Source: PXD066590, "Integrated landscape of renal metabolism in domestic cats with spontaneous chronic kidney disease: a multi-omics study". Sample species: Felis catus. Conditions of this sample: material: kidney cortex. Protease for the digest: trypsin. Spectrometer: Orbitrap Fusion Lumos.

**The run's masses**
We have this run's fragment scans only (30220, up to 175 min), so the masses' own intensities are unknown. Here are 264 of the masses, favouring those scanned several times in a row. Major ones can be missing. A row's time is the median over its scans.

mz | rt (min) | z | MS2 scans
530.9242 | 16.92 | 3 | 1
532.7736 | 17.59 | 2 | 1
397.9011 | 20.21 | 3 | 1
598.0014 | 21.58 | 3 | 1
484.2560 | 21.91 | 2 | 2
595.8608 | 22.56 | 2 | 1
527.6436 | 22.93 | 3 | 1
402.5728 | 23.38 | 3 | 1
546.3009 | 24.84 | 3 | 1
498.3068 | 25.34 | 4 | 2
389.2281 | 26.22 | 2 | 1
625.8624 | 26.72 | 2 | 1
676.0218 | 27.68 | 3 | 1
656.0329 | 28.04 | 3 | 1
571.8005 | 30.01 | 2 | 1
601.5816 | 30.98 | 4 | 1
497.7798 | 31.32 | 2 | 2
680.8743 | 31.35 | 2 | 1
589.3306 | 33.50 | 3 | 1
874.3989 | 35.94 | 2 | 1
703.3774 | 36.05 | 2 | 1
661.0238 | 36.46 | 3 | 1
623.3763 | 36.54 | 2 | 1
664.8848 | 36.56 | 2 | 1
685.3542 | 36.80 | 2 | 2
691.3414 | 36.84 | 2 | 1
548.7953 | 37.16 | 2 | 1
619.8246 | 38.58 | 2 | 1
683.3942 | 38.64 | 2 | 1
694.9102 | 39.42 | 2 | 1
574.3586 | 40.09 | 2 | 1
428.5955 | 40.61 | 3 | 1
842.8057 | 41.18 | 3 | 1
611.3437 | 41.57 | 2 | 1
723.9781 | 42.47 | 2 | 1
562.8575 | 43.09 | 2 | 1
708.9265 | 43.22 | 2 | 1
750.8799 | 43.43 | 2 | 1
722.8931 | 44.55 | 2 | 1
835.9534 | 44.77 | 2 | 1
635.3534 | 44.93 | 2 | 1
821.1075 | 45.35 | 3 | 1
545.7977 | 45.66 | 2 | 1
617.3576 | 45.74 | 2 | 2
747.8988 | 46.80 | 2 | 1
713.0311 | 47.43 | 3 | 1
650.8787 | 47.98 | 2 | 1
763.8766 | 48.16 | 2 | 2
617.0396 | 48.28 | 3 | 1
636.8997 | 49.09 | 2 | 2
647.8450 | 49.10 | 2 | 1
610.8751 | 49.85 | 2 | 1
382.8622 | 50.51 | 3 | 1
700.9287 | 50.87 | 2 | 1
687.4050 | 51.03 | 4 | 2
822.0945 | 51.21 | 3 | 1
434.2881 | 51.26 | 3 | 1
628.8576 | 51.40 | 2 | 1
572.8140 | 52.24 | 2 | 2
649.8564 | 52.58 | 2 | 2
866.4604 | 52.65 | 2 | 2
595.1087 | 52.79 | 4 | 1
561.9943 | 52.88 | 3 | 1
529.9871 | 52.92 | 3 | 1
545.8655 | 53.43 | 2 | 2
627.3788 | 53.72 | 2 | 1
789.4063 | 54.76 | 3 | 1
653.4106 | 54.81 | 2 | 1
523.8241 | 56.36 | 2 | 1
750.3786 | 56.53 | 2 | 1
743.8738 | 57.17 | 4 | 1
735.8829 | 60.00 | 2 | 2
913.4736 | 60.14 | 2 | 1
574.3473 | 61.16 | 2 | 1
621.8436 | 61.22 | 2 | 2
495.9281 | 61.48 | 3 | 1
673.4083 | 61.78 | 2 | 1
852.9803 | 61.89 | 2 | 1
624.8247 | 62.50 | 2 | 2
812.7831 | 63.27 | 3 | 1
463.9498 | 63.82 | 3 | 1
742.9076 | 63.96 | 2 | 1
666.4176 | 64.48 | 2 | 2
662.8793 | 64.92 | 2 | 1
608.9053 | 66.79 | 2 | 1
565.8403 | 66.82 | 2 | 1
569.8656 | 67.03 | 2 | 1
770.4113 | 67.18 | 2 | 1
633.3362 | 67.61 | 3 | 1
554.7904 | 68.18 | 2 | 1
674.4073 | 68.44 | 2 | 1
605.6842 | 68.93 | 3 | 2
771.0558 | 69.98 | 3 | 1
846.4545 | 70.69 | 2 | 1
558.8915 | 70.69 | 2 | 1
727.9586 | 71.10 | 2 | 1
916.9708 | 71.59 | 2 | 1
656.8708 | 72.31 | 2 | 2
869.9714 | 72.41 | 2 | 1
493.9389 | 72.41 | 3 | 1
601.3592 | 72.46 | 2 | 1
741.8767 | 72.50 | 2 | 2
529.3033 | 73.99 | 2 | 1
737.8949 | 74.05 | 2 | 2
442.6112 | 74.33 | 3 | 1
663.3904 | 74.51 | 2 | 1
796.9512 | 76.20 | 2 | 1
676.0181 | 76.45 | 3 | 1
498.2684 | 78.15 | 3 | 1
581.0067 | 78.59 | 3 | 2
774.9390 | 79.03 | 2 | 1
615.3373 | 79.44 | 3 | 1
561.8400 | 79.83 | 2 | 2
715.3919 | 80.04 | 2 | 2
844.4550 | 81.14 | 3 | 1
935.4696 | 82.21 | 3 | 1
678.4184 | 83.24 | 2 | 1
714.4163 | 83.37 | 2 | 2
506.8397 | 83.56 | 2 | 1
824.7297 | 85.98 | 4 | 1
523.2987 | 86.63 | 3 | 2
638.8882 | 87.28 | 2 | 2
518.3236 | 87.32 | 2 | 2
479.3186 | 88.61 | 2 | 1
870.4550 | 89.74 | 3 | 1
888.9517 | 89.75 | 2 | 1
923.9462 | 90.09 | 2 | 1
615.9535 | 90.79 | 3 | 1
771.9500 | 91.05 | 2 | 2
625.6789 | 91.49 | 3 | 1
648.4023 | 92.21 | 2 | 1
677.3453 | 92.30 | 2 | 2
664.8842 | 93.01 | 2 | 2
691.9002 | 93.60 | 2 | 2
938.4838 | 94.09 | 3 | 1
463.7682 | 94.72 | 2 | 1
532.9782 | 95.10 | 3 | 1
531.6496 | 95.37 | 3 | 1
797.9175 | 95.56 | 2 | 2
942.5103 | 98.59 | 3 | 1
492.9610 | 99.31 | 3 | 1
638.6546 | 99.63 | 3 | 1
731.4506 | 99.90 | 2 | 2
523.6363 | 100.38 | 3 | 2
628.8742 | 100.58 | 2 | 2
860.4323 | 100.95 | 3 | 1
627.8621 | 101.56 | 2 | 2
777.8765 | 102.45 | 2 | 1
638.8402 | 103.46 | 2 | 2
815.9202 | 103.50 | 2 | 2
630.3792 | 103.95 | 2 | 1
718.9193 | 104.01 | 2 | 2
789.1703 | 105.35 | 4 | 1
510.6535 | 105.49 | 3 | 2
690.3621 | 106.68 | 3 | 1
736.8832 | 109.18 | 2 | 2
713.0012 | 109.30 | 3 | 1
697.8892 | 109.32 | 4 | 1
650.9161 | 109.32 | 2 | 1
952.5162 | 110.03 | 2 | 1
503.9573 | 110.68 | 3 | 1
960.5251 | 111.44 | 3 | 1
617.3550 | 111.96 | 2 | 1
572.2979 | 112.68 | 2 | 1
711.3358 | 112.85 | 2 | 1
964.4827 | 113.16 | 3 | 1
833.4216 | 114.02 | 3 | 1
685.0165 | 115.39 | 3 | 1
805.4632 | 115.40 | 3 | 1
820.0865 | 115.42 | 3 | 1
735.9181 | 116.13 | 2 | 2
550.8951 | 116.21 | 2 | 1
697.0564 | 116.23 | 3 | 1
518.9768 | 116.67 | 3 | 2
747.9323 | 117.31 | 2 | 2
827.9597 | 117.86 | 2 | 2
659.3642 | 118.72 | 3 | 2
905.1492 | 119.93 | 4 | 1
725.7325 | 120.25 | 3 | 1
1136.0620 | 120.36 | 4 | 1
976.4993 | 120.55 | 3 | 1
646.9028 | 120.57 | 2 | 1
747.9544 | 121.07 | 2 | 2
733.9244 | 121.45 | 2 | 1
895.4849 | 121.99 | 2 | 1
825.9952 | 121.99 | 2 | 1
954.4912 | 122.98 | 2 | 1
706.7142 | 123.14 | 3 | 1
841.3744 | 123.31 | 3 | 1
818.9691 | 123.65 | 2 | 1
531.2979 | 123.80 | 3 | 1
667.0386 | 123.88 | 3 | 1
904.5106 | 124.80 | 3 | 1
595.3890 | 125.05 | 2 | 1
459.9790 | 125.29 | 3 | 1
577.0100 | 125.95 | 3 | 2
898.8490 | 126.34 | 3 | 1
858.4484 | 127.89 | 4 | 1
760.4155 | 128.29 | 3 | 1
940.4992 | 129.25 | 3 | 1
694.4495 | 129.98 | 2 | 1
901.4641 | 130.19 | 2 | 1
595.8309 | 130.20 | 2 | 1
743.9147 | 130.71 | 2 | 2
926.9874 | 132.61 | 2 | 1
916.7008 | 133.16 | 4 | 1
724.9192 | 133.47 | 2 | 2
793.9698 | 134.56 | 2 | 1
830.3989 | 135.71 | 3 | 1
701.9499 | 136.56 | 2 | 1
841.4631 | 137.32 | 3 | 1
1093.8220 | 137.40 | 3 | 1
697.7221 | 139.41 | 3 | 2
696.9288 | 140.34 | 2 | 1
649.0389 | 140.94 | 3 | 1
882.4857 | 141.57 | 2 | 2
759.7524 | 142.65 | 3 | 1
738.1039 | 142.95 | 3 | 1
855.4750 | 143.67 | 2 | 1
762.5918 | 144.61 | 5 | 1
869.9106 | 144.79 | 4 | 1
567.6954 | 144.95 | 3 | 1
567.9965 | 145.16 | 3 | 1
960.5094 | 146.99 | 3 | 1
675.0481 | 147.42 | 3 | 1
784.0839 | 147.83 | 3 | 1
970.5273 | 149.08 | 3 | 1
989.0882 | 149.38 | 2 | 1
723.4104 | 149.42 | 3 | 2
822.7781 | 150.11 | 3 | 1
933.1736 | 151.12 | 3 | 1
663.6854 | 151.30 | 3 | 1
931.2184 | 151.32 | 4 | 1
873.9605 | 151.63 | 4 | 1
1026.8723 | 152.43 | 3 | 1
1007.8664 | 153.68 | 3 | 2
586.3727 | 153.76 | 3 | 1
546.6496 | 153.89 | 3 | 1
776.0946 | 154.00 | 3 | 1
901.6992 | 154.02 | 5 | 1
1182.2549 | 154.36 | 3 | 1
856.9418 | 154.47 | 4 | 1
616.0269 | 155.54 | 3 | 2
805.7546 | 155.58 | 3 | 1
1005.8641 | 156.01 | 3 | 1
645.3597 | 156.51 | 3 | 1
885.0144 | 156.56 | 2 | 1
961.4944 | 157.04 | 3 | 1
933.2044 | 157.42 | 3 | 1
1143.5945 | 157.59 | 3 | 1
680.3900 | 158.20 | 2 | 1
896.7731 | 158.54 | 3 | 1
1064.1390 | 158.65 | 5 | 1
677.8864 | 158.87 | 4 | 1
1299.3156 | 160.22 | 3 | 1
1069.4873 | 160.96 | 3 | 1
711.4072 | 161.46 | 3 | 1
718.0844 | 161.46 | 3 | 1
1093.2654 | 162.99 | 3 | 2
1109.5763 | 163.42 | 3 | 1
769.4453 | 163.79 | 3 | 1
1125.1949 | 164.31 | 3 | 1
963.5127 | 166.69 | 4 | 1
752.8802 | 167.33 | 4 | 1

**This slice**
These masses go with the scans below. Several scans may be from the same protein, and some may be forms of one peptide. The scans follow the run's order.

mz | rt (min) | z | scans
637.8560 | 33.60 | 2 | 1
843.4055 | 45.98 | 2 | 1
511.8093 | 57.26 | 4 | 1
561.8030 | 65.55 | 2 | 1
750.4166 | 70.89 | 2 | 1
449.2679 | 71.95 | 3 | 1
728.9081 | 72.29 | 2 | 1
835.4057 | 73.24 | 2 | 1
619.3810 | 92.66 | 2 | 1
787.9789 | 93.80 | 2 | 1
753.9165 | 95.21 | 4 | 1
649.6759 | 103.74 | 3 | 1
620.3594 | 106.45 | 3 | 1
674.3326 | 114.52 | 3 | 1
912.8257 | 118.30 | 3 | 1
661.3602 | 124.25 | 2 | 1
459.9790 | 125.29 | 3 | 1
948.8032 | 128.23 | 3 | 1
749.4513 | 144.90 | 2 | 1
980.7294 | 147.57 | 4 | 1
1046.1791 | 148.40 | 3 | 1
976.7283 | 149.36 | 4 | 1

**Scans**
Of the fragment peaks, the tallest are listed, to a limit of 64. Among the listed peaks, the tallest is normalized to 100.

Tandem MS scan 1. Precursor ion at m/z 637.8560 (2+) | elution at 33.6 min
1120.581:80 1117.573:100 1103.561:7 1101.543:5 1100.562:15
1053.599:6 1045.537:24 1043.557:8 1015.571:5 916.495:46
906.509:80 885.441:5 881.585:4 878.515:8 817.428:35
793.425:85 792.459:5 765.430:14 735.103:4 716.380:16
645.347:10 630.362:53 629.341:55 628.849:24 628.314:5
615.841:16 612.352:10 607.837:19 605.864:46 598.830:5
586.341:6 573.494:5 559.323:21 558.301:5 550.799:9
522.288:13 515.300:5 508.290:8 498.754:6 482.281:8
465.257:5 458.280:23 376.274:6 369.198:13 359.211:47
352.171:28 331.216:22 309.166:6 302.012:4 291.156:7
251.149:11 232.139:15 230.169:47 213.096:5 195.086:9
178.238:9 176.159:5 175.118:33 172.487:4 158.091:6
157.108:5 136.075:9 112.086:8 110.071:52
Possible sequences:
- (tmt)-EVTAYLHGR (confidence 99%)
Peaks accounted for:
793.425 → b(5)
906.509 → b(6)
629.341 → parent-NH3²⁺
630.362 → b(4)
110.071 → Imm-H
230.169 → tag ion
359.211 → b(1)
916.495 → y(8)
817.428 → y(7)
175.118 → y(1)
352.171 → y(3)-NH3
628.849 → parent-H2O²⁺
458.280 → b(2)
331.216 → a(1)
559.323 → b(3)
716.380 → y(6)
232.139 → y(2)
765.430 → a(5)
369.198 → y(3)
522.288 → b(7)²⁺
251.149 → int(LH)
645.347 → y(5)
612.352 → b(4)-H2O
195.086 → int(HG)
136.075 → Imm-Y
550.799 → b(8)²⁺
482.281 → y(4)
112.086 → Imm-R-NH3
878.515 → a(6)
1043.557 → b(7)
158.091 → y(1)-NH3
157.108 → y(1)-H2O
628.314 → y(5)-NH3
1015.571 → a(7)
465.257 → y(4)-NH3

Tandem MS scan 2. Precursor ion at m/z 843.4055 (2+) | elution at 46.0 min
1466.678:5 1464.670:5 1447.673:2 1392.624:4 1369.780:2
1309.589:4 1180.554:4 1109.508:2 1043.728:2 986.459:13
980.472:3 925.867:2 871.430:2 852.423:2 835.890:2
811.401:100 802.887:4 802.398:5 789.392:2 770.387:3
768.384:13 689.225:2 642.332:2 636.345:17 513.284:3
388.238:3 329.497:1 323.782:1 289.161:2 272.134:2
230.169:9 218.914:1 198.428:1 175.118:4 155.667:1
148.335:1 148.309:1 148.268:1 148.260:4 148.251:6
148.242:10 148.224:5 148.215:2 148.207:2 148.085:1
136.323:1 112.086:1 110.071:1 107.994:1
Possible sequences:
- (tmt)-M(ox)EAEQTDLSFNR (confidence 90%)
Peaks accounted for:
811.401 → parent-CH4SO²⁺
636.345 → y(5)
986.459 → b(7)-CH4SO
230.169 → tag ion
1309.589 → y(11)
1180.554 → y(10)
175.118 → y(1)
980.472 → y(8)
770.387 → b(5)-CH4SO
513.284 → b(3)-CH4SO
871.430 → b(6)-CH4SO
1109.508 → y(9)
272.134 → y(2)-NH3
852.423 → y(7)
289.161 → y(2)
112.086 → Imm-R-NH3

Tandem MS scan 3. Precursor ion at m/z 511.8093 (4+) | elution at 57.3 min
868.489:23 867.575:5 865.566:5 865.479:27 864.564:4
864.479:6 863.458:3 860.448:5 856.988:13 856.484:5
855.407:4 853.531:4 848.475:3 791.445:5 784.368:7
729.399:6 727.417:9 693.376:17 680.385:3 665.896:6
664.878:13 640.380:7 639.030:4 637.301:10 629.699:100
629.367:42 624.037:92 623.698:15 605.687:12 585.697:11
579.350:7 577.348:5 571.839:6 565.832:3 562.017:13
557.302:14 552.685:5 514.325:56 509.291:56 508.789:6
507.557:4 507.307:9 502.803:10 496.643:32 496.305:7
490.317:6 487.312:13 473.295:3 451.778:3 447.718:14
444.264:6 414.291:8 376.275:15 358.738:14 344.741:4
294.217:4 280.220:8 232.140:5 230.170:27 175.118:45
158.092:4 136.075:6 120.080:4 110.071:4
Possible sequences:
- (tmt)-K(tmt)EWDLK(tmt)PVADR (confidence 99%)
Peaks accounted for:
624.037 → b(10)³⁺
514.325 → y(7)²⁺
509.291 → b(4)²⁺
175.118 → y(1)
496.643 → b(6)³⁺
230.170 → tag ion
358.738 → b(2)²⁺
557.302 → y(5)
664.878 → y(9)²⁺
562.017 → b(8)³⁺
585.697 → b(9)³⁺
507.307 → parent-H2O⁴⁺
729.399 → y(10)²⁺
571.839 → y(8)²⁺
294.217 → b(1)²⁺
158.092 → y(1)-NH3
507.557 → parent-NH3⁴⁺
451.778 → b(3)²⁺
565.832 → b(5)²⁺

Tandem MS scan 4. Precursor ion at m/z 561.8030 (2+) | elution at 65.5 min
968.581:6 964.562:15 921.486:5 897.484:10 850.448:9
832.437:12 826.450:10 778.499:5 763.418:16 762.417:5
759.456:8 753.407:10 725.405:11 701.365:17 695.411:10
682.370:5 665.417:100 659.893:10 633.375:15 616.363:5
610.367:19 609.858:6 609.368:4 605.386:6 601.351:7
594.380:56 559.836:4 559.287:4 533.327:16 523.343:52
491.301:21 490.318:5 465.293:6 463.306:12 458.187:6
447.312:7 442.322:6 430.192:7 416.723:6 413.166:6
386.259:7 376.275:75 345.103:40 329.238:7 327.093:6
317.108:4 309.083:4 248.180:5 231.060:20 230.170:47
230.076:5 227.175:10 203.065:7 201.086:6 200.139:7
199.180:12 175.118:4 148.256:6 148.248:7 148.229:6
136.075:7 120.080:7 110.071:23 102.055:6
Possible sequences:
- DDNIAAFK(tmt) (confidence 99%)
Peaks accounted for:
665.417 → y(4)
376.275 → y(1)
594.380 → y(3)
523.343 → y(2)
230.170 → tag ion
345.103 → b(3)
231.060 → b(2)
203.065 → a(2)
120.080 → Imm-F
430.192 → a(4)
458.187 → b(4)
327.093 → b(3)-H2O
778.499 → y(5)
230.076 → int(DN)
317.108 → a(3)

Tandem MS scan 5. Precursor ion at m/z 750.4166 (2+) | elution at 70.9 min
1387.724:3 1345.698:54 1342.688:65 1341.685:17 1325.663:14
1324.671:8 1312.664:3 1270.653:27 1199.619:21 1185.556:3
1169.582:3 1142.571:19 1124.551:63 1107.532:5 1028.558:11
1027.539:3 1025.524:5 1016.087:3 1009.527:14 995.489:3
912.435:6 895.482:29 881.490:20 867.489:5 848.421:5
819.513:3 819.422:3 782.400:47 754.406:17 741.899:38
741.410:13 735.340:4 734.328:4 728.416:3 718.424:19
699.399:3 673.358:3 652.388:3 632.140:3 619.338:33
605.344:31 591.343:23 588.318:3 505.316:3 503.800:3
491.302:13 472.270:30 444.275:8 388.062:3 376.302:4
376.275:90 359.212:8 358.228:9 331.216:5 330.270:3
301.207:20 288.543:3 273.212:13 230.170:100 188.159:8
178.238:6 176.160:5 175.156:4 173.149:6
Possible sequences:
- (tmt)-AGNFYINDK(tmt) (confidence 99%)
Peaks accounted for:
230.170 → tag ion
376.275 → y(1)
1124.551 → b(8)
782.400 → b(5)
741.899 → parent-NH3²⁺
619.338 → b(4)
605.344 → y(3)
472.270 → b(3)
895.482 → b(6)
591.343 → a(4)
1199.619 → y(8)
881.490 → y(5)
301.207 → b(1)
718.424 → y(4)
754.406 → a(5)
1009.527 → b(7)
273.212 → a(1)
741.410 → parent-H2O²⁺
491.302 → y(2)
1028.558 → y(6)
358.228 → b(2)
444.275 → a(3)
867.489 → a(6)
1107.532 → b(8)-NH3
588.318 → y(3)-NH3

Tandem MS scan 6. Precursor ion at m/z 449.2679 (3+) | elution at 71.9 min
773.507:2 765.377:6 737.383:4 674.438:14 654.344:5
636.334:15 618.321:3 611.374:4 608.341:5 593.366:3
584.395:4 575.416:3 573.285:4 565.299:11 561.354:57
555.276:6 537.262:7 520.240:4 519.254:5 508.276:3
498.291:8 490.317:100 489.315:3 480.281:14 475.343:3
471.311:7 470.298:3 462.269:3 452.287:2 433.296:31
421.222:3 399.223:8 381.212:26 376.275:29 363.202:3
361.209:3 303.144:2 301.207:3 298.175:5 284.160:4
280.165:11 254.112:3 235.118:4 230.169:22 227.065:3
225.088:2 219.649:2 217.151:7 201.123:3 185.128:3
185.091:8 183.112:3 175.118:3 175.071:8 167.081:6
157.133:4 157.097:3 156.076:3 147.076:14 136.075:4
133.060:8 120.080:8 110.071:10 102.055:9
Possible sequences:
- SSPSLTVLAGGK(tmt) (confidence 99%)
Peaks accounted for:
490.317 → y(3)
561.354 → y(4)
433.296 → y(2)
376.275 → y(1)
230.169 → tag ion
674.438 → y(5)
147.076 → a(2)
280.165 → int(PSL-H2O)
498.291 → int(PSLTV)
399.223 → int(PSLT)
185.091 → int(SP)
175.071 → b(2)
217.151 → y(2)²⁺
167.081 → int(SP-H2O)
555.276 → b(6)-H2O
298.175 → int(PSL)
654.344 → b(7)-H2O
573.285 → b(6)
157.133 → int(LA-CO)
611.374 → int(PSLTVL)
201.123 → int(SL)
254.112 → b(3)-H2O
185.128 → int(LA)
183.112 → int(SL-H2O)
157.097 → int(SP-CO)
773.507 → y(6)

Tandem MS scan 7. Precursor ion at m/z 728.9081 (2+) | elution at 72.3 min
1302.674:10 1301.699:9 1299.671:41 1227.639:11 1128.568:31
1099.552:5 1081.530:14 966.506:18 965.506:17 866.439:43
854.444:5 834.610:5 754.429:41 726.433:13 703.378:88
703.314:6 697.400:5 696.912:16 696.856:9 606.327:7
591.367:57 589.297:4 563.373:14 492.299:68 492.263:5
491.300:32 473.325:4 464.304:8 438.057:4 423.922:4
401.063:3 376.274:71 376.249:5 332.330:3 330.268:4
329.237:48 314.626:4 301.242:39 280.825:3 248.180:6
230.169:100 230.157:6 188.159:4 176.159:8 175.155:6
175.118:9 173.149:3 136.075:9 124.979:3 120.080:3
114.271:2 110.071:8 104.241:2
Possible sequences:
- (tmt)-VYVYPDDK(tmt) (confidence 99%)
Peaks accounted for:
230.169 → tag ion
703.378 → y(4)
376.274 → y(1)
492.299 → b(2)
591.367 → b(3)
329.237 → b(1)
866.439 → y(5)
754.429 → b(4)
301.242 → a(1)
491.300 → y(2)
1128.568 → y(7)
966.506 → b(6)
965.506 → y(6)
1081.530 → b(7)
563.373 → a(3)
726.433 → a(4)
136.075 → Imm-Y
464.304 → a(2)
606.327 → y(3)
589.297 → y(3)-NH3

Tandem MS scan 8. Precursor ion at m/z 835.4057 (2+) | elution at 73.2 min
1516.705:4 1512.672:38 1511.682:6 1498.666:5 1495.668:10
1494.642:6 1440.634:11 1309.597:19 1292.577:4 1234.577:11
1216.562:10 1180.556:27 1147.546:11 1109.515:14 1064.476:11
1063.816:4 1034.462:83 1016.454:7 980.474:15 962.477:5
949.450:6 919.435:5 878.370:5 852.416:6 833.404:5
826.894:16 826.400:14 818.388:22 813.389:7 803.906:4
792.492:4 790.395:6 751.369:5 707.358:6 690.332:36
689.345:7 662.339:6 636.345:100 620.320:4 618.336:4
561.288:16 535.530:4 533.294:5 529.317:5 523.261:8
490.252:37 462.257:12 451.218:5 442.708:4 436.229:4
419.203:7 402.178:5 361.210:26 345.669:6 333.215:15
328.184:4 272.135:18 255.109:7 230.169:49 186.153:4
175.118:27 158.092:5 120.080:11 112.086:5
Relative to scan 2, this peptide measures about 16.00 Da lighter. Recurring here: scan 2's y(1), y(5), y(7), y(8), y(9), y(10) and y(11).
Possible sequences:
- (tmt)-MEAEQTDLSFNR (confidence 99%)
Peaks accounted for:
636.345 → y(5)
1034.462 → b(7)
230.169 → tag ion
490.252 → b(2)
690.332 → b(4)
1180.556 → y(10)
175.118 → y(1)
361.210 → b(1)
818.388 → b(5)
1309.597 → y(11)
272.135 → y(2)-NH3
826.894 → parent-NH3²⁺
561.288 → b(3)
333.215 → a(1)
980.474 → y(8)
826.400 → parent-H2O²⁺
1109.515 → y(9)
462.257 → a(2)
120.080 → Imm-F
1234.577 → b(9)
1147.546 → b(8)
1216.562 → b(9)-H2O
523.261 → y(4)
419.203 → y(3)-NH3
1016.454 → b(7)-H2O
852.416 → y(7)
662.339 → a(4)
790.395 → a(5)
919.435 → b(6)
533.294 → a(3)
112.086 → Imm-R-NH3
751.369 → y(6)
158.092 → y(1)-NH3
1292.577 → y(11)-NH3
618.336 → y(5)-H2O
436.229 → y(3)

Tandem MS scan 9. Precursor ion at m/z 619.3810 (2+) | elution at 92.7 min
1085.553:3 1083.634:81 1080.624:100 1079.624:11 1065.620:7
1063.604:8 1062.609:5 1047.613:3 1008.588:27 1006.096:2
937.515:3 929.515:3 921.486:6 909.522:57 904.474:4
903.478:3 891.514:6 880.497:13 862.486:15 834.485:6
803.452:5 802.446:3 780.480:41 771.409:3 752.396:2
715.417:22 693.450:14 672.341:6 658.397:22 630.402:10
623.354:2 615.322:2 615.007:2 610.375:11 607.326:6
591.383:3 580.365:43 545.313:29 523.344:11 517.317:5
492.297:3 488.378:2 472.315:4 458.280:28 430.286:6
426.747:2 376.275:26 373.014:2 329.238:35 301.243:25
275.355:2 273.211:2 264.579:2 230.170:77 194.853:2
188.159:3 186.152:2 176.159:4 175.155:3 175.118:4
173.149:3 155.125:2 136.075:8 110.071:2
Possible sequences:
- (tmt)-VESLGFK(tmt) (confidence 99%)
Peaks accounted for:
230.170 → tag ion
909.522 → y(6)
580.365 → y(3)
780.480 → y(5)
329.238 → b(1)
545.313 → b(3)
458.280 → b(2)
376.275 → y(1)
301.243 → a(1)
715.417 → b(5)
658.397 → b(4)
862.486 → b(6)
693.450 → y(4)
523.344 → y(2)
610.375 → parent-H2O²⁺
630.402 → a(4)
430.286 → a(2)
891.514 → y(6)-H2O
834.485 → a(6)
517.317 → a(3)

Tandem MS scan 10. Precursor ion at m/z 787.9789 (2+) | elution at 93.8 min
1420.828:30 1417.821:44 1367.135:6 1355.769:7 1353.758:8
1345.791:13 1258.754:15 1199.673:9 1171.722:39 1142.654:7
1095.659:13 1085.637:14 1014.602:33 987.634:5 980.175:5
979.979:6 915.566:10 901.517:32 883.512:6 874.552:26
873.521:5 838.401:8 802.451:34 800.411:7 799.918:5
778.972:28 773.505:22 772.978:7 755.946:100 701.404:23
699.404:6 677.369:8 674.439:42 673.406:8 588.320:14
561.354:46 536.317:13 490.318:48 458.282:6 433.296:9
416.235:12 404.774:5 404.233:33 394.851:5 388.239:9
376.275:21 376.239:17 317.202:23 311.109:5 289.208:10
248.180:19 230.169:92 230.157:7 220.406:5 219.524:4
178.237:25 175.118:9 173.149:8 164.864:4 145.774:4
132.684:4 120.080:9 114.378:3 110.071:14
Against scan 6, the neutral mass is about 229.16 Da heavier. Recurring here: that scan's y(1), y(2), y(3), y(4), y(5) and y(6). Shifted by that mass: that scan's b(2) to 404.233, b(6) to 802.451.
Possible sequences:
- (tmt)-SSPSLTVLAGGK(tmt) (confidence 99%)
Peaks accounted for:
230.169 → tag ion
490.318 → y(3)
561.354 → y(4)
674.439 → y(5)
1171.722 → y(10)
802.451 → b(6)
404.233 → b(2)
1014.602 → b(8)
901.517 → b(7)
778.972 → parent-H2O²⁺
874.552 → y(7)
317.202 → b(1)
701.404 → b(5)
773.505 → y(6)
376.275 → y(1)
376.239 → a(2)
1258.754 → y(11)
1085.637 → b(9)
588.320 → b(4)
289.208 → a(1)
433.296 → y(2)
1199.673 → b(11)
673.406 → a(5)
1142.654 → b(10)
883.512 → b(7)-H2O
987.634 → y(8)
873.521 → a(7)

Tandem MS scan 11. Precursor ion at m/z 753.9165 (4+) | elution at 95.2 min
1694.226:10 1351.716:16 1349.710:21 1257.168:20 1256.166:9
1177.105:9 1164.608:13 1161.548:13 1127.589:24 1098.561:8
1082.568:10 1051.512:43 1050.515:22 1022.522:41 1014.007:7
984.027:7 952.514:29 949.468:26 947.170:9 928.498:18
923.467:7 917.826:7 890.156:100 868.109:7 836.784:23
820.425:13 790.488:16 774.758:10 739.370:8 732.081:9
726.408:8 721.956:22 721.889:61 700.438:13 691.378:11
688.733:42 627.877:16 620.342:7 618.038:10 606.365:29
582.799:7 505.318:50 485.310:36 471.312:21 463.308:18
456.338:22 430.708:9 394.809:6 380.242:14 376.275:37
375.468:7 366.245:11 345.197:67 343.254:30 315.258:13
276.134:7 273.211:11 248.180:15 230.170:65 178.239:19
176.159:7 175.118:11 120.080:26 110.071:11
Possible sequences:
- (tmt)-N(deam)GK(tmt)PLPTSLQSLRPDEEADEK(tmt) (confidence 99%)
Peaks accounted for:
890.156 → y(20)³⁺
345.197 → b(1)
230.170 → tag ion
505.318 → y(2)
688.733 → b(15)³⁺
1022.522 → y(16)²⁺
376.275 → y(1)
485.310 → b(5)²⁺
949.468 → y(6)
1127.589 → y(18)²⁺
836.784 → b(19)³⁺
627.877 → b(8)²⁺
380.242 → b(3)²⁺
1161.548 → y(8)
820.425 → y(5)
691.378 → y(4)
774.758 → b(17)³⁺
618.038 → b(13)³⁺
923.467 → y(14)²⁺
620.342 → y(3)
1014.007 → y(16)-NH3²⁺

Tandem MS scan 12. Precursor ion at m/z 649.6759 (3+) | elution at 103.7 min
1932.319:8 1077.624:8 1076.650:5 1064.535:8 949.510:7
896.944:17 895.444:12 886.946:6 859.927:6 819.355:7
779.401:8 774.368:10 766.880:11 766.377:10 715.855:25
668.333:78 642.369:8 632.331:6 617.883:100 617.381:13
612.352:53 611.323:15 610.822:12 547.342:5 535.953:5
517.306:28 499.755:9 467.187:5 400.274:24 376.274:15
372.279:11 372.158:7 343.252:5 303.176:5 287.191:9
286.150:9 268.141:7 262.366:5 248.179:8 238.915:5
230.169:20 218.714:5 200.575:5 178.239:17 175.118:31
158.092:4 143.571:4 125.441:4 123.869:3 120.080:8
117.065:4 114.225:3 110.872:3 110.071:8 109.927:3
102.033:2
Possible sequences:
- (tmt)-GIPDDRDGLFDTIQR (confidence 99%)
Peaks accounted for:
668.333 → y(11)²⁺
612.352 → b(4)
175.118 → y(1)
517.306 → y(4)
715.855 → b(11)²⁺
400.274 → b(2)
230.169 → tag ion
611.323 → y(10)²⁺+i
610.822 → y(10)²⁺
372.279 → a(2)
766.880 → b(12)²⁺+i
766.377 → b(12)²⁺
774.368 → y(13)²⁺
286.150 → y(2)-NH3
287.191 → b(1)
499.755 → b(7)²⁺
779.401 → y(6)
1064.535 → y(9)
120.080 → Imm-F
949.510 → y(8)
886.946 → b(14)²⁺
632.331 → y(5)
303.176 → y(2)
158.092 → y(1)-NH3

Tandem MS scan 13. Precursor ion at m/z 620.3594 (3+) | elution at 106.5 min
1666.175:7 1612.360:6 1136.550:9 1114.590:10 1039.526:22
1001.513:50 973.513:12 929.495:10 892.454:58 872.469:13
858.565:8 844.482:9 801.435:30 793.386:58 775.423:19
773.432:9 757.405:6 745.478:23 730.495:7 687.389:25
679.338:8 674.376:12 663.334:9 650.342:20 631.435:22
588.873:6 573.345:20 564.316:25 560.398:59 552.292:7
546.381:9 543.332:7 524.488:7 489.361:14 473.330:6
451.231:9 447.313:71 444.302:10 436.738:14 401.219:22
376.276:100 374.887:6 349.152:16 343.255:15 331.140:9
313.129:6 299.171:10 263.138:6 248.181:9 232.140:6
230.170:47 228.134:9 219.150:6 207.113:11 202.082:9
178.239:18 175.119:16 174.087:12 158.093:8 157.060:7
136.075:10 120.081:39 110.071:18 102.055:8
Possible sequences:
- (tmt)-LTENNAELNALAK(tmt) (confidence 99%)
Peaks accounted for:
376.276 → y(1)
447.313 → y(2)
560.398 → y(3)
1001.513 → b(7)
230.170 → tag ion
801.435 → b(5)
687.389 → b(4)
745.478 → y(5)
631.435 → y(4)
573.345 → b(3)
343.255 → b(1)
872.469 → b(6)
973.513 → a(7)
1114.590 → b(8)
299.171 → int(LNA)
444.302 → b(2)
773.432 → a(5)
102.055 → Imm-E
858.565 → y(6)

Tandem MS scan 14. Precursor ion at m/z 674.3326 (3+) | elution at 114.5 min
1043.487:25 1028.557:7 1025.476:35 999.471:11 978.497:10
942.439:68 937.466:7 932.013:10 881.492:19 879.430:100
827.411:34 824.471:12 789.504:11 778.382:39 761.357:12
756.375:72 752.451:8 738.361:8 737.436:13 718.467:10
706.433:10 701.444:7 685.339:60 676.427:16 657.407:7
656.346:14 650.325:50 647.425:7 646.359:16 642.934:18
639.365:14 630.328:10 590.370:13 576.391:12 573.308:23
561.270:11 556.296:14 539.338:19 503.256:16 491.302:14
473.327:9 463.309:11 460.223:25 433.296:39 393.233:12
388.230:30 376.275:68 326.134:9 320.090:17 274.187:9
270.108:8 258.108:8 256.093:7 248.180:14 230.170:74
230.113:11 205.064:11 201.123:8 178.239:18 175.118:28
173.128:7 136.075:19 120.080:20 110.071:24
Possible sequences:
- (tmt)-YYEAADTVTQFDNVR (confidence 99%)
Peaks accounted for:
879.430 → y(7)
230.170 → tag ion
756.375 → b(4)
942.439 → b(6)
685.339 → b(3)
650.325 → y(5)
778.382 → y(6)
1025.476 → b(7)-H2O
827.411 → b(5)
388.230 → y(3)
175.118 → y(1)
1043.487 → b(7)
120.080 → Imm-F
136.075 → Imm-Y
503.256 → y(4)
556.296 → b(2)
761.357 → y(6)-NH3
393.233 → b(1)
230.113 → int(TQ)
978.497 → y(8)
274.187 → y(2)
201.123 → int(TV)
738.361 → b(4)-H2O
258.108 → int(AAD)
173.128 → int(TV-CO)

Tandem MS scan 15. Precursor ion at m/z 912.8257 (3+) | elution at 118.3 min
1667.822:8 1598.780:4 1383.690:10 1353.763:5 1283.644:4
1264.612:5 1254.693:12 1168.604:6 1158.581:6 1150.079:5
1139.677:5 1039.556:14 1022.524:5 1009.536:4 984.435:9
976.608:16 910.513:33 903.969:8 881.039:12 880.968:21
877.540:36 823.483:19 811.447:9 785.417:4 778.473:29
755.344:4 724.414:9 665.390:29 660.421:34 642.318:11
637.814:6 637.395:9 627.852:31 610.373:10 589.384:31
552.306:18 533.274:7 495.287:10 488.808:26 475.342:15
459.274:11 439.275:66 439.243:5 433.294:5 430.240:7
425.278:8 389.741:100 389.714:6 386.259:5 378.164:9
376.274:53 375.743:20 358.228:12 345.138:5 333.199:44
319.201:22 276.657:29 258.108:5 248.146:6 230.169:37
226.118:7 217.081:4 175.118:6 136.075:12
Possible sequences:
- (tmt)-GAHGIIVVYDVTDQESYANVK(tmt) (confidence 99%)
Peaks accounted for:
389.741 → b(6)²⁺
439.275 → b(7)²⁺
376.274 → y(1)
333.199 → b(5)²⁺
230.169 → tag ion
877.540 → b(7)
660.421 → y(4)
910.513 → y(6)
589.384 → y(3)
627.852 → b(10)²⁺
276.657 → b(4)²⁺
778.473 → b(6)
665.390 → b(5)
488.808 → b(8)²⁺
823.483 → y(5)
552.306 → b(4)
976.608 → b(8)
475.342 → y(2)
1039.556 → y(7)
1254.693 → b(10)
136.075 → Imm-Y
358.228 → b(2)
495.287 → b(3)
1383.690 → y(10)
637.395 → a(5)
378.164 → int(VYD)
248.146 → b(3)²⁺
1139.677 → b(9)
258.108 → int(QE)
345.138 → int(TDQ)
1353.763 → b(11)
1022.524 → y(7)-NH3
785.417 → b(13)²⁺
217.081 → int(TD)

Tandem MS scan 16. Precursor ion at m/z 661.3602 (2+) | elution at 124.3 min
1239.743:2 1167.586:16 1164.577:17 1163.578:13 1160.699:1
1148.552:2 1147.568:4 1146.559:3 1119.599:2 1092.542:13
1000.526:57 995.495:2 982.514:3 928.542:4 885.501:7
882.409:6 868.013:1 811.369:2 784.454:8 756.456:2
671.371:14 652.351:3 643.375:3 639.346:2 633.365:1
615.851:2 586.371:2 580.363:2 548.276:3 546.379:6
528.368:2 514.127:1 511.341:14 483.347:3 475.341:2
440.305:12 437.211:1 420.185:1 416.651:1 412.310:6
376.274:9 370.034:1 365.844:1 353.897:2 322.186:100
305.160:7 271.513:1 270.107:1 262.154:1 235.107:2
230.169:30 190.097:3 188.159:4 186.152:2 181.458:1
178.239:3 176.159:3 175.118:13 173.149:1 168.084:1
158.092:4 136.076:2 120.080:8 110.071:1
Possible sequences:
- (tmt)-PLAC(cam)LTDFR (confidence 99%)
Peaks accounted for:
322.186 → y(2)
1000.526 → b(7)
230.169 → tag ion
511.341 → b(3)
671.371 → b(4)
175.118 → y(1)
440.305 → b(2)
784.454 → b(5)
120.080 → Imm-F
885.501 → b(6)
305.160 → y(2)-NH3
412.310 → a(2)
882.409 → y(7)
158.092 → y(1)-NH3
982.514 → b(7)-H2O
643.375 → a(4)
483.347 → a(3)
652.351 → parent-H2O²⁺
811.369 → y(6)
995.495 → y(8)
756.456 → a(5)
420.185 → y(3)-NH3
437.211 → y(3)

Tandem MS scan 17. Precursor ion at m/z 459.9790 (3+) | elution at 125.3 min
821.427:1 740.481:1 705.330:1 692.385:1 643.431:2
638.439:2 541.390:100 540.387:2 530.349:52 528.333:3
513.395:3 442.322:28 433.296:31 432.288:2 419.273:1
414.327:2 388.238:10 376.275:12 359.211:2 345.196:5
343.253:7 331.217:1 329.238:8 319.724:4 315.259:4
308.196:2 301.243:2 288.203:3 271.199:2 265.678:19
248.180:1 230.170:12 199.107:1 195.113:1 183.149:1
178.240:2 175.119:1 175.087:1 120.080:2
Possible sequences:
- (tmt)-IVVPPLPGK(tmt) (confidence 99%)
Peaks accounted for:
541.390 → b(3)
530.349 → y(3)
433.296 → y(2)
442.322 → b(2)
265.678 → y(3)²⁺
376.275 → y(1)
230.170 → tag ion
343.253 → b(1)
315.259 → a(1)
513.395 → a(3)
638.439 → b(4)
308.196 → int(PPL)
643.431 → y(4)
414.327 → a(2)
740.481 → y(5)
195.113 → int(PP)
419.273 → y(6)²⁺

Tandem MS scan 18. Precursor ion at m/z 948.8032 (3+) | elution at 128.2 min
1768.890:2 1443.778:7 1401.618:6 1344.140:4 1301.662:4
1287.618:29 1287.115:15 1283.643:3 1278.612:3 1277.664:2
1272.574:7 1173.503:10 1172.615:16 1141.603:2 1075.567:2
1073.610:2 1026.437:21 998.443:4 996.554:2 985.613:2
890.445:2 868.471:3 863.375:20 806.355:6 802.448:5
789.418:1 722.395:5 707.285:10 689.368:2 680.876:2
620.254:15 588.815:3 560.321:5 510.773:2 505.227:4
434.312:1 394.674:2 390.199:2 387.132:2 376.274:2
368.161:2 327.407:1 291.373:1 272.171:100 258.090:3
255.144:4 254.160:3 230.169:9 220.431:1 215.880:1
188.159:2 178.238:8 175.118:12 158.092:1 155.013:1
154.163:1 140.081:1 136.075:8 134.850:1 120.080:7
Possible sequences:
- (tmt)-C(cam)DDSVGYFVEPC(cam)IIESK(tmt)DPR (confidence 99%)
Peaks accounted for:
272.171 → y(2)
1287.618 → b(18)²⁺+i
1026.437 → b(7)
863.375 → b(6)
1287.115 → b(18)²⁺
620.254 → b(3)
175.118 → y(1)
707.285 → b(4)
1173.503 → b(8)
230.169 → tag ion
136.075 → Imm-Y
1443.778 → y(10)
120.080 → Imm-F
1272.574 → b(9)
806.355 → b(5)
1401.618 → b(10)
560.321 → int(SK(tmt)D)
722.395 → y(10)²⁺
255.144 → y(2)-NH3
505.227 → b(2)
998.443 → a(7)
258.090 → int(PC(cam))
1278.612 → b(18)-NH3²⁺
254.160 → y(2)-H2O
689.368 → int(ESK(tmt)D)
1073.610 → y(7)
390.199 → b(1)
368.161 → int(GYF)
387.132 → int(EPC(cam))
158.092 → y(1)-NH3

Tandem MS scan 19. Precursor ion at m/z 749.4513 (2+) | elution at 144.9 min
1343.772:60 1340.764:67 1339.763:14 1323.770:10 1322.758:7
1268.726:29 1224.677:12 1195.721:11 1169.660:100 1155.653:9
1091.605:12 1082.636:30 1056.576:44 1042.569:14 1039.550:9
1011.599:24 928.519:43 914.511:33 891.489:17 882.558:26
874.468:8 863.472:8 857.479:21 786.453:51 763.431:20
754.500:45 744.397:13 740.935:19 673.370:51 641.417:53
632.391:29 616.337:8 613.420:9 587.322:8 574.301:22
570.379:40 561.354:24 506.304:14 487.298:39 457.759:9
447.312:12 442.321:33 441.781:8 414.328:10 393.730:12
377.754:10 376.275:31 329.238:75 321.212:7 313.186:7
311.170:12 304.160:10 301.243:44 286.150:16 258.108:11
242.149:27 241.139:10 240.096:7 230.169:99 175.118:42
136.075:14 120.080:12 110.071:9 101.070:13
Possible sequences:
- (tmt)-VIQALQEALQR (confidence 99%)
Peaks accounted for:
1169.660 → y(10)
230.169 → tag ion
329.238 → b(1)
641.417 → b(4)
754.500 → b(5)
301.243 → a(1)
1056.576 → y(9)
928.519 → y(8)
175.118 → y(1)
570.379 → b(3)
487.298 → y(4)
442.321 → b(2)
1082.636 → b(8)
242.149 → int(IQ)
882.558 → b(6)
1011.599 → b(7)
857.479 → y(7)
740.935 → parent-NH3²⁺
286.150 → y(2)-NH3
101.070 → Imm-Q
744.397 → y(6)
258.108 → int(QE)
1195.721 → b(9)
414.328 → a(2)
1323.770 → b(10)
613.420 → a(4)
1039.550 → y(9)-NH3
616.337 → y(5)
240.096 → int(QE-H2O)
313.186 → int(IQA)

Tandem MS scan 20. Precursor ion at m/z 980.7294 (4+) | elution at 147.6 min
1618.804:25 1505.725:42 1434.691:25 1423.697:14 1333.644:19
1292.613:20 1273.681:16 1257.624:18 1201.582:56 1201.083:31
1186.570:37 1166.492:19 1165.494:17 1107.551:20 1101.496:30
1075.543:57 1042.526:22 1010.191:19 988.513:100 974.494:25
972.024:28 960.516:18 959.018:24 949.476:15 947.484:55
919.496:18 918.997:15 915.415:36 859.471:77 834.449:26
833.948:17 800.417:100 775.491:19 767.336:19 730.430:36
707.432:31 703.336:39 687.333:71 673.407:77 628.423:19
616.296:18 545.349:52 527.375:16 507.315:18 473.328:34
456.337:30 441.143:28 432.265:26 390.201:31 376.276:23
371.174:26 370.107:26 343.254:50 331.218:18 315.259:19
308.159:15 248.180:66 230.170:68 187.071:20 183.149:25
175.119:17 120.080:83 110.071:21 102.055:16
Possible sequences:
- (tmt)-TTIQGEEITAPIC(cam)ISPTGFHC(cam)LVWPDGEM(ox)STAR (confidence 90%)
Peaks accounted for:
988.513 → b(7)
120.080 → Imm-F
673.407 → b(4)
859.471 → b(6)
230.170 → tag ion
545.349 → b(3)
703.336 → y(7)-CH4SO
730.430 → b(5)
915.415 → y(9)-CH4SO
1101.496 → y(10)-CH4SO
371.174 → int(PIC(cam))
432.265 → b(2)
110.071 → Imm-H
1166.492 → y(10)+i
767.336 → y(7)
960.516 → a(7)
331.218 → b(1)
175.119 → y(1)
1165.494 → y(10)
102.055 → Imm-E
1273.681 → b(10)

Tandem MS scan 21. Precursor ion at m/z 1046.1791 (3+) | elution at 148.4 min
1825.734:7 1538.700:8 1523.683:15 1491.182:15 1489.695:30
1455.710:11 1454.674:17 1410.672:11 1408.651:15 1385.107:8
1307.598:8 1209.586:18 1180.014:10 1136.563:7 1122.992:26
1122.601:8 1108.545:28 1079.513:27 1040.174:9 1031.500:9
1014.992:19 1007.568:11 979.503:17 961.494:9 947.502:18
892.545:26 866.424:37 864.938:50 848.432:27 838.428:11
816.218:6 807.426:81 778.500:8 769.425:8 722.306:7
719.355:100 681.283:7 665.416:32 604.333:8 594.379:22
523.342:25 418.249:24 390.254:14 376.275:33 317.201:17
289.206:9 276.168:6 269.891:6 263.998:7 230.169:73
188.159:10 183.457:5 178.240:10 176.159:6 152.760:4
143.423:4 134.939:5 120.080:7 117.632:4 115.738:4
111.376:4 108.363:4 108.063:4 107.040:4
Relative to scan 4, the neutral mass is about 2013.92 Da heavier. Recurring here: that scan's y(1), y(2), y(3), y(4) and y(5).
Possible sequences:
- (tmt)-STWDFIEGGADDSFTRDDNIAAFK(tmt) (confidence 99%)
Peaks accounted for:
719.355 → b(4)
807.426 → y(12)²⁺
230.169 → tag ion
864.938 → y(13)²⁺
866.424 → b(5)
376.275 → y(1)
665.416 → y(4)
1108.545 → b(7)
1079.513 → y(18)²⁺
892.545 → y(6)
1122.992 → b(18)²⁺
523.342 → y(2)
418.249 → b(2)
594.379 → y(3)
1014.992 → y(17)²⁺
1209.586 → y(20)²⁺
317.201 → b(1)
979.503 → b(6)
1408.651 → b(11)
1523.683 → b(12)
390.254 → a(2)
838.428 → a(5)
1410.672 → y(23)²⁺
1007.568 → y(7)
1180.014 → b(19)²⁺
289.206 → a(1)
1040.174 → parent-H2O³⁺
961.494 → b(6)-H2O
778.500 → y(5)
604.333 → b(3)
1307.598 → b(22)²⁺
1122.601 → y(8)
120.080 → Imm-F

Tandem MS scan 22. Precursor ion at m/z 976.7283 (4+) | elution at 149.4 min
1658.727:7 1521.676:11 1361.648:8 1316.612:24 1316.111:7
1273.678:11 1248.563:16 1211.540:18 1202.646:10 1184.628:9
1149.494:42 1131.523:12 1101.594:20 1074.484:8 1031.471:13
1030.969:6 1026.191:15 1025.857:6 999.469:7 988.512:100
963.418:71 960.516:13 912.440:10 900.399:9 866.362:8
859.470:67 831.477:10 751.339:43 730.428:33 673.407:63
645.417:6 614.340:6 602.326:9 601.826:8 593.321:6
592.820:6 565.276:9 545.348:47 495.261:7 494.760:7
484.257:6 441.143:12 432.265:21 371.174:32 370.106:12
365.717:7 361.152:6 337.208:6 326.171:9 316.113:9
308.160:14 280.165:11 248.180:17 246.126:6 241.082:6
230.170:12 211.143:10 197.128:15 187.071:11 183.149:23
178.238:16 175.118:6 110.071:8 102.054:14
Against scan 20, this peptide measures about 16.00 Da lighter. The peaks in common include that scan's b(2), b(3), b(4), b(5), b(6), b(7), b(10) and y(1). Shifted by that mass: scan 20's y(7) to 751.339, y(10) to 1149.494.
Possible sequences:
- (tmt)-TTIQGEEITAPIC(cam)ISPTGFHC(cam)LVWPDGEMSTAR (confidence 99%)
Peaks accounted for:
988.512 → b(7)
963.418 → y(9)
859.470 → b(6)
673.407 → b(4)
545.348 → b(3)
751.339 → y(7)
1149.494 → y(10)
730.428 → b(5)
371.174 → int(PIC(cam))
183.149 → int(PI-CO)
432.265 → b(2)
1101.594 → b(8)
1248.563 → y(11)
102.054 → Imm-E
960.516 → a(7)
1031.471 → y(18)²⁺+i
230.170 → tag ion
1521.676 → y(13)
1273.678 → b(10)
187.071 → int(GE)
831.477 → a(6)
211.143 → int(PI)
1202.646 → b(9)
565.276 → y(5)
316.113 → int(GEE)
1184.628 → b(9)-H2O
1074.484 → y(19)²⁺
110.071 → Imm-H
1361.648 → y(12)
866.362 → y(8)
1316.111 → y(23)²⁺
1658.727 → y(14)
1030.969 → y(18)²⁺
361.152 → int(C(cam)IS)
484.257 → int(PIC(cam)I)
175.118 → y(1)

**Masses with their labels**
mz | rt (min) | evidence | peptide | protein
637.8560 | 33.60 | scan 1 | (tmt)-EVTAYLHGR | AGXT
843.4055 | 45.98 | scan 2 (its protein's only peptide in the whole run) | (tmt)-M(ox)EAEQTDLSFNR | B2M (rests on one peptide)
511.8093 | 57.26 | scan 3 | (tmt)-K(tmt)EWDLK(tmt)PVADR | ALDH4A1
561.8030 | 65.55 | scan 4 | DDNIAAFK(tmt) | HAO2
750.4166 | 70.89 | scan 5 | (tmt)-AGNFYINDK(tmt) | ALDH4A1
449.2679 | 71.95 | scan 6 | SSPSLTVLAGGK(tmt) | ALDH4A1
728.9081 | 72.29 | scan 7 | (tmt)-VYVYPDDK(tmt) | ALDH4A1
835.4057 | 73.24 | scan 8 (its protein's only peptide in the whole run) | (tmt)-MEAEQTDLSFNR | B2M (rests on one peptide)
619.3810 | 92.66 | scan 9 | (tmt)-VESLGFK(tmt) | HAO2
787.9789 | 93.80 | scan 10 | (tmt)-SSPSLTVLAGGK(tmt) | ALDH4A1
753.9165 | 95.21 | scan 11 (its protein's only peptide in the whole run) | (tmt)-N(deam)GK(tmt)PLPTSLQSLRPDEEADEK(tmt) | SLC22A2 (rests on one peptide)
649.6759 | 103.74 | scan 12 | (tmt)-GIPDDRDGLFDTIQR | USP9X
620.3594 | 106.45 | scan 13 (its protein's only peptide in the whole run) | (tmt)-LTENNAELNALAK(tmt) | CPB1 (rests on one peptide)
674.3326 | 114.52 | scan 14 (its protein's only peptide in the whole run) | (tmt)-YYEAADTVTQFDNVR | SMARCC2 (rests on one peptide)
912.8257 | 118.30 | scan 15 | (tmt)-GAHGIIVVYDVTDQESYANVK(tmt) | a variant or close relative of RAB1A
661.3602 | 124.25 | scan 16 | (tmt)-PLAC(cam)LTDFR | HAO2
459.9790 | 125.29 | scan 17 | (tmt)-IVVPPLPGK(tmt) | SNX12
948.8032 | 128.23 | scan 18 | (tmt)-C(cam)DDSVGYFVEPC(cam)IIESK(tmt)DPR | ALDH4A1
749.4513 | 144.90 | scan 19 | (tmt)-VIQALQEALQR | AGXT
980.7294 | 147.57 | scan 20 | (tmt)-TTIQGEEITAPIC(cam)ISPTGFHC(cam)LVWPDGEM(ox)STAR | HAO2
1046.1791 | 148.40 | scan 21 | (tmt)-STWDFIEGGADDSFTRDDNIAAFK(tmt) | HAO2
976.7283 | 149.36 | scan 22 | (tmt)-TTIQGEEITAPIC(cam)ISPTGFHC(cam)LVWPDGEMSTAR | HAO2

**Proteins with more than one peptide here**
- Scans 1 and 19: 2 peptides of Alanine--glyoxylate aminotransferase (AGXT, P41689). These scans cover residues 315-323 and 398-408 of its 414 residues.
- Scans 3, 5, 6, 7, 10 and 18: 5 peptides of Multifunctional fusion protein (ALDH4A1, A0ABI7YPM2). These scans cover residues 114-124, 409-440, 455-462 and 501-509 of its 607 residues.
- Scans 4, 9, 16, 20, 21 and 22: 5 peptides of FMN hydroxy acid dehydrogenase domain-containing protein (HAO2, A0ABI8A0C7). These scans cover residues 25-33, 43-66, 85-117 and 168-174 of its 376 residues.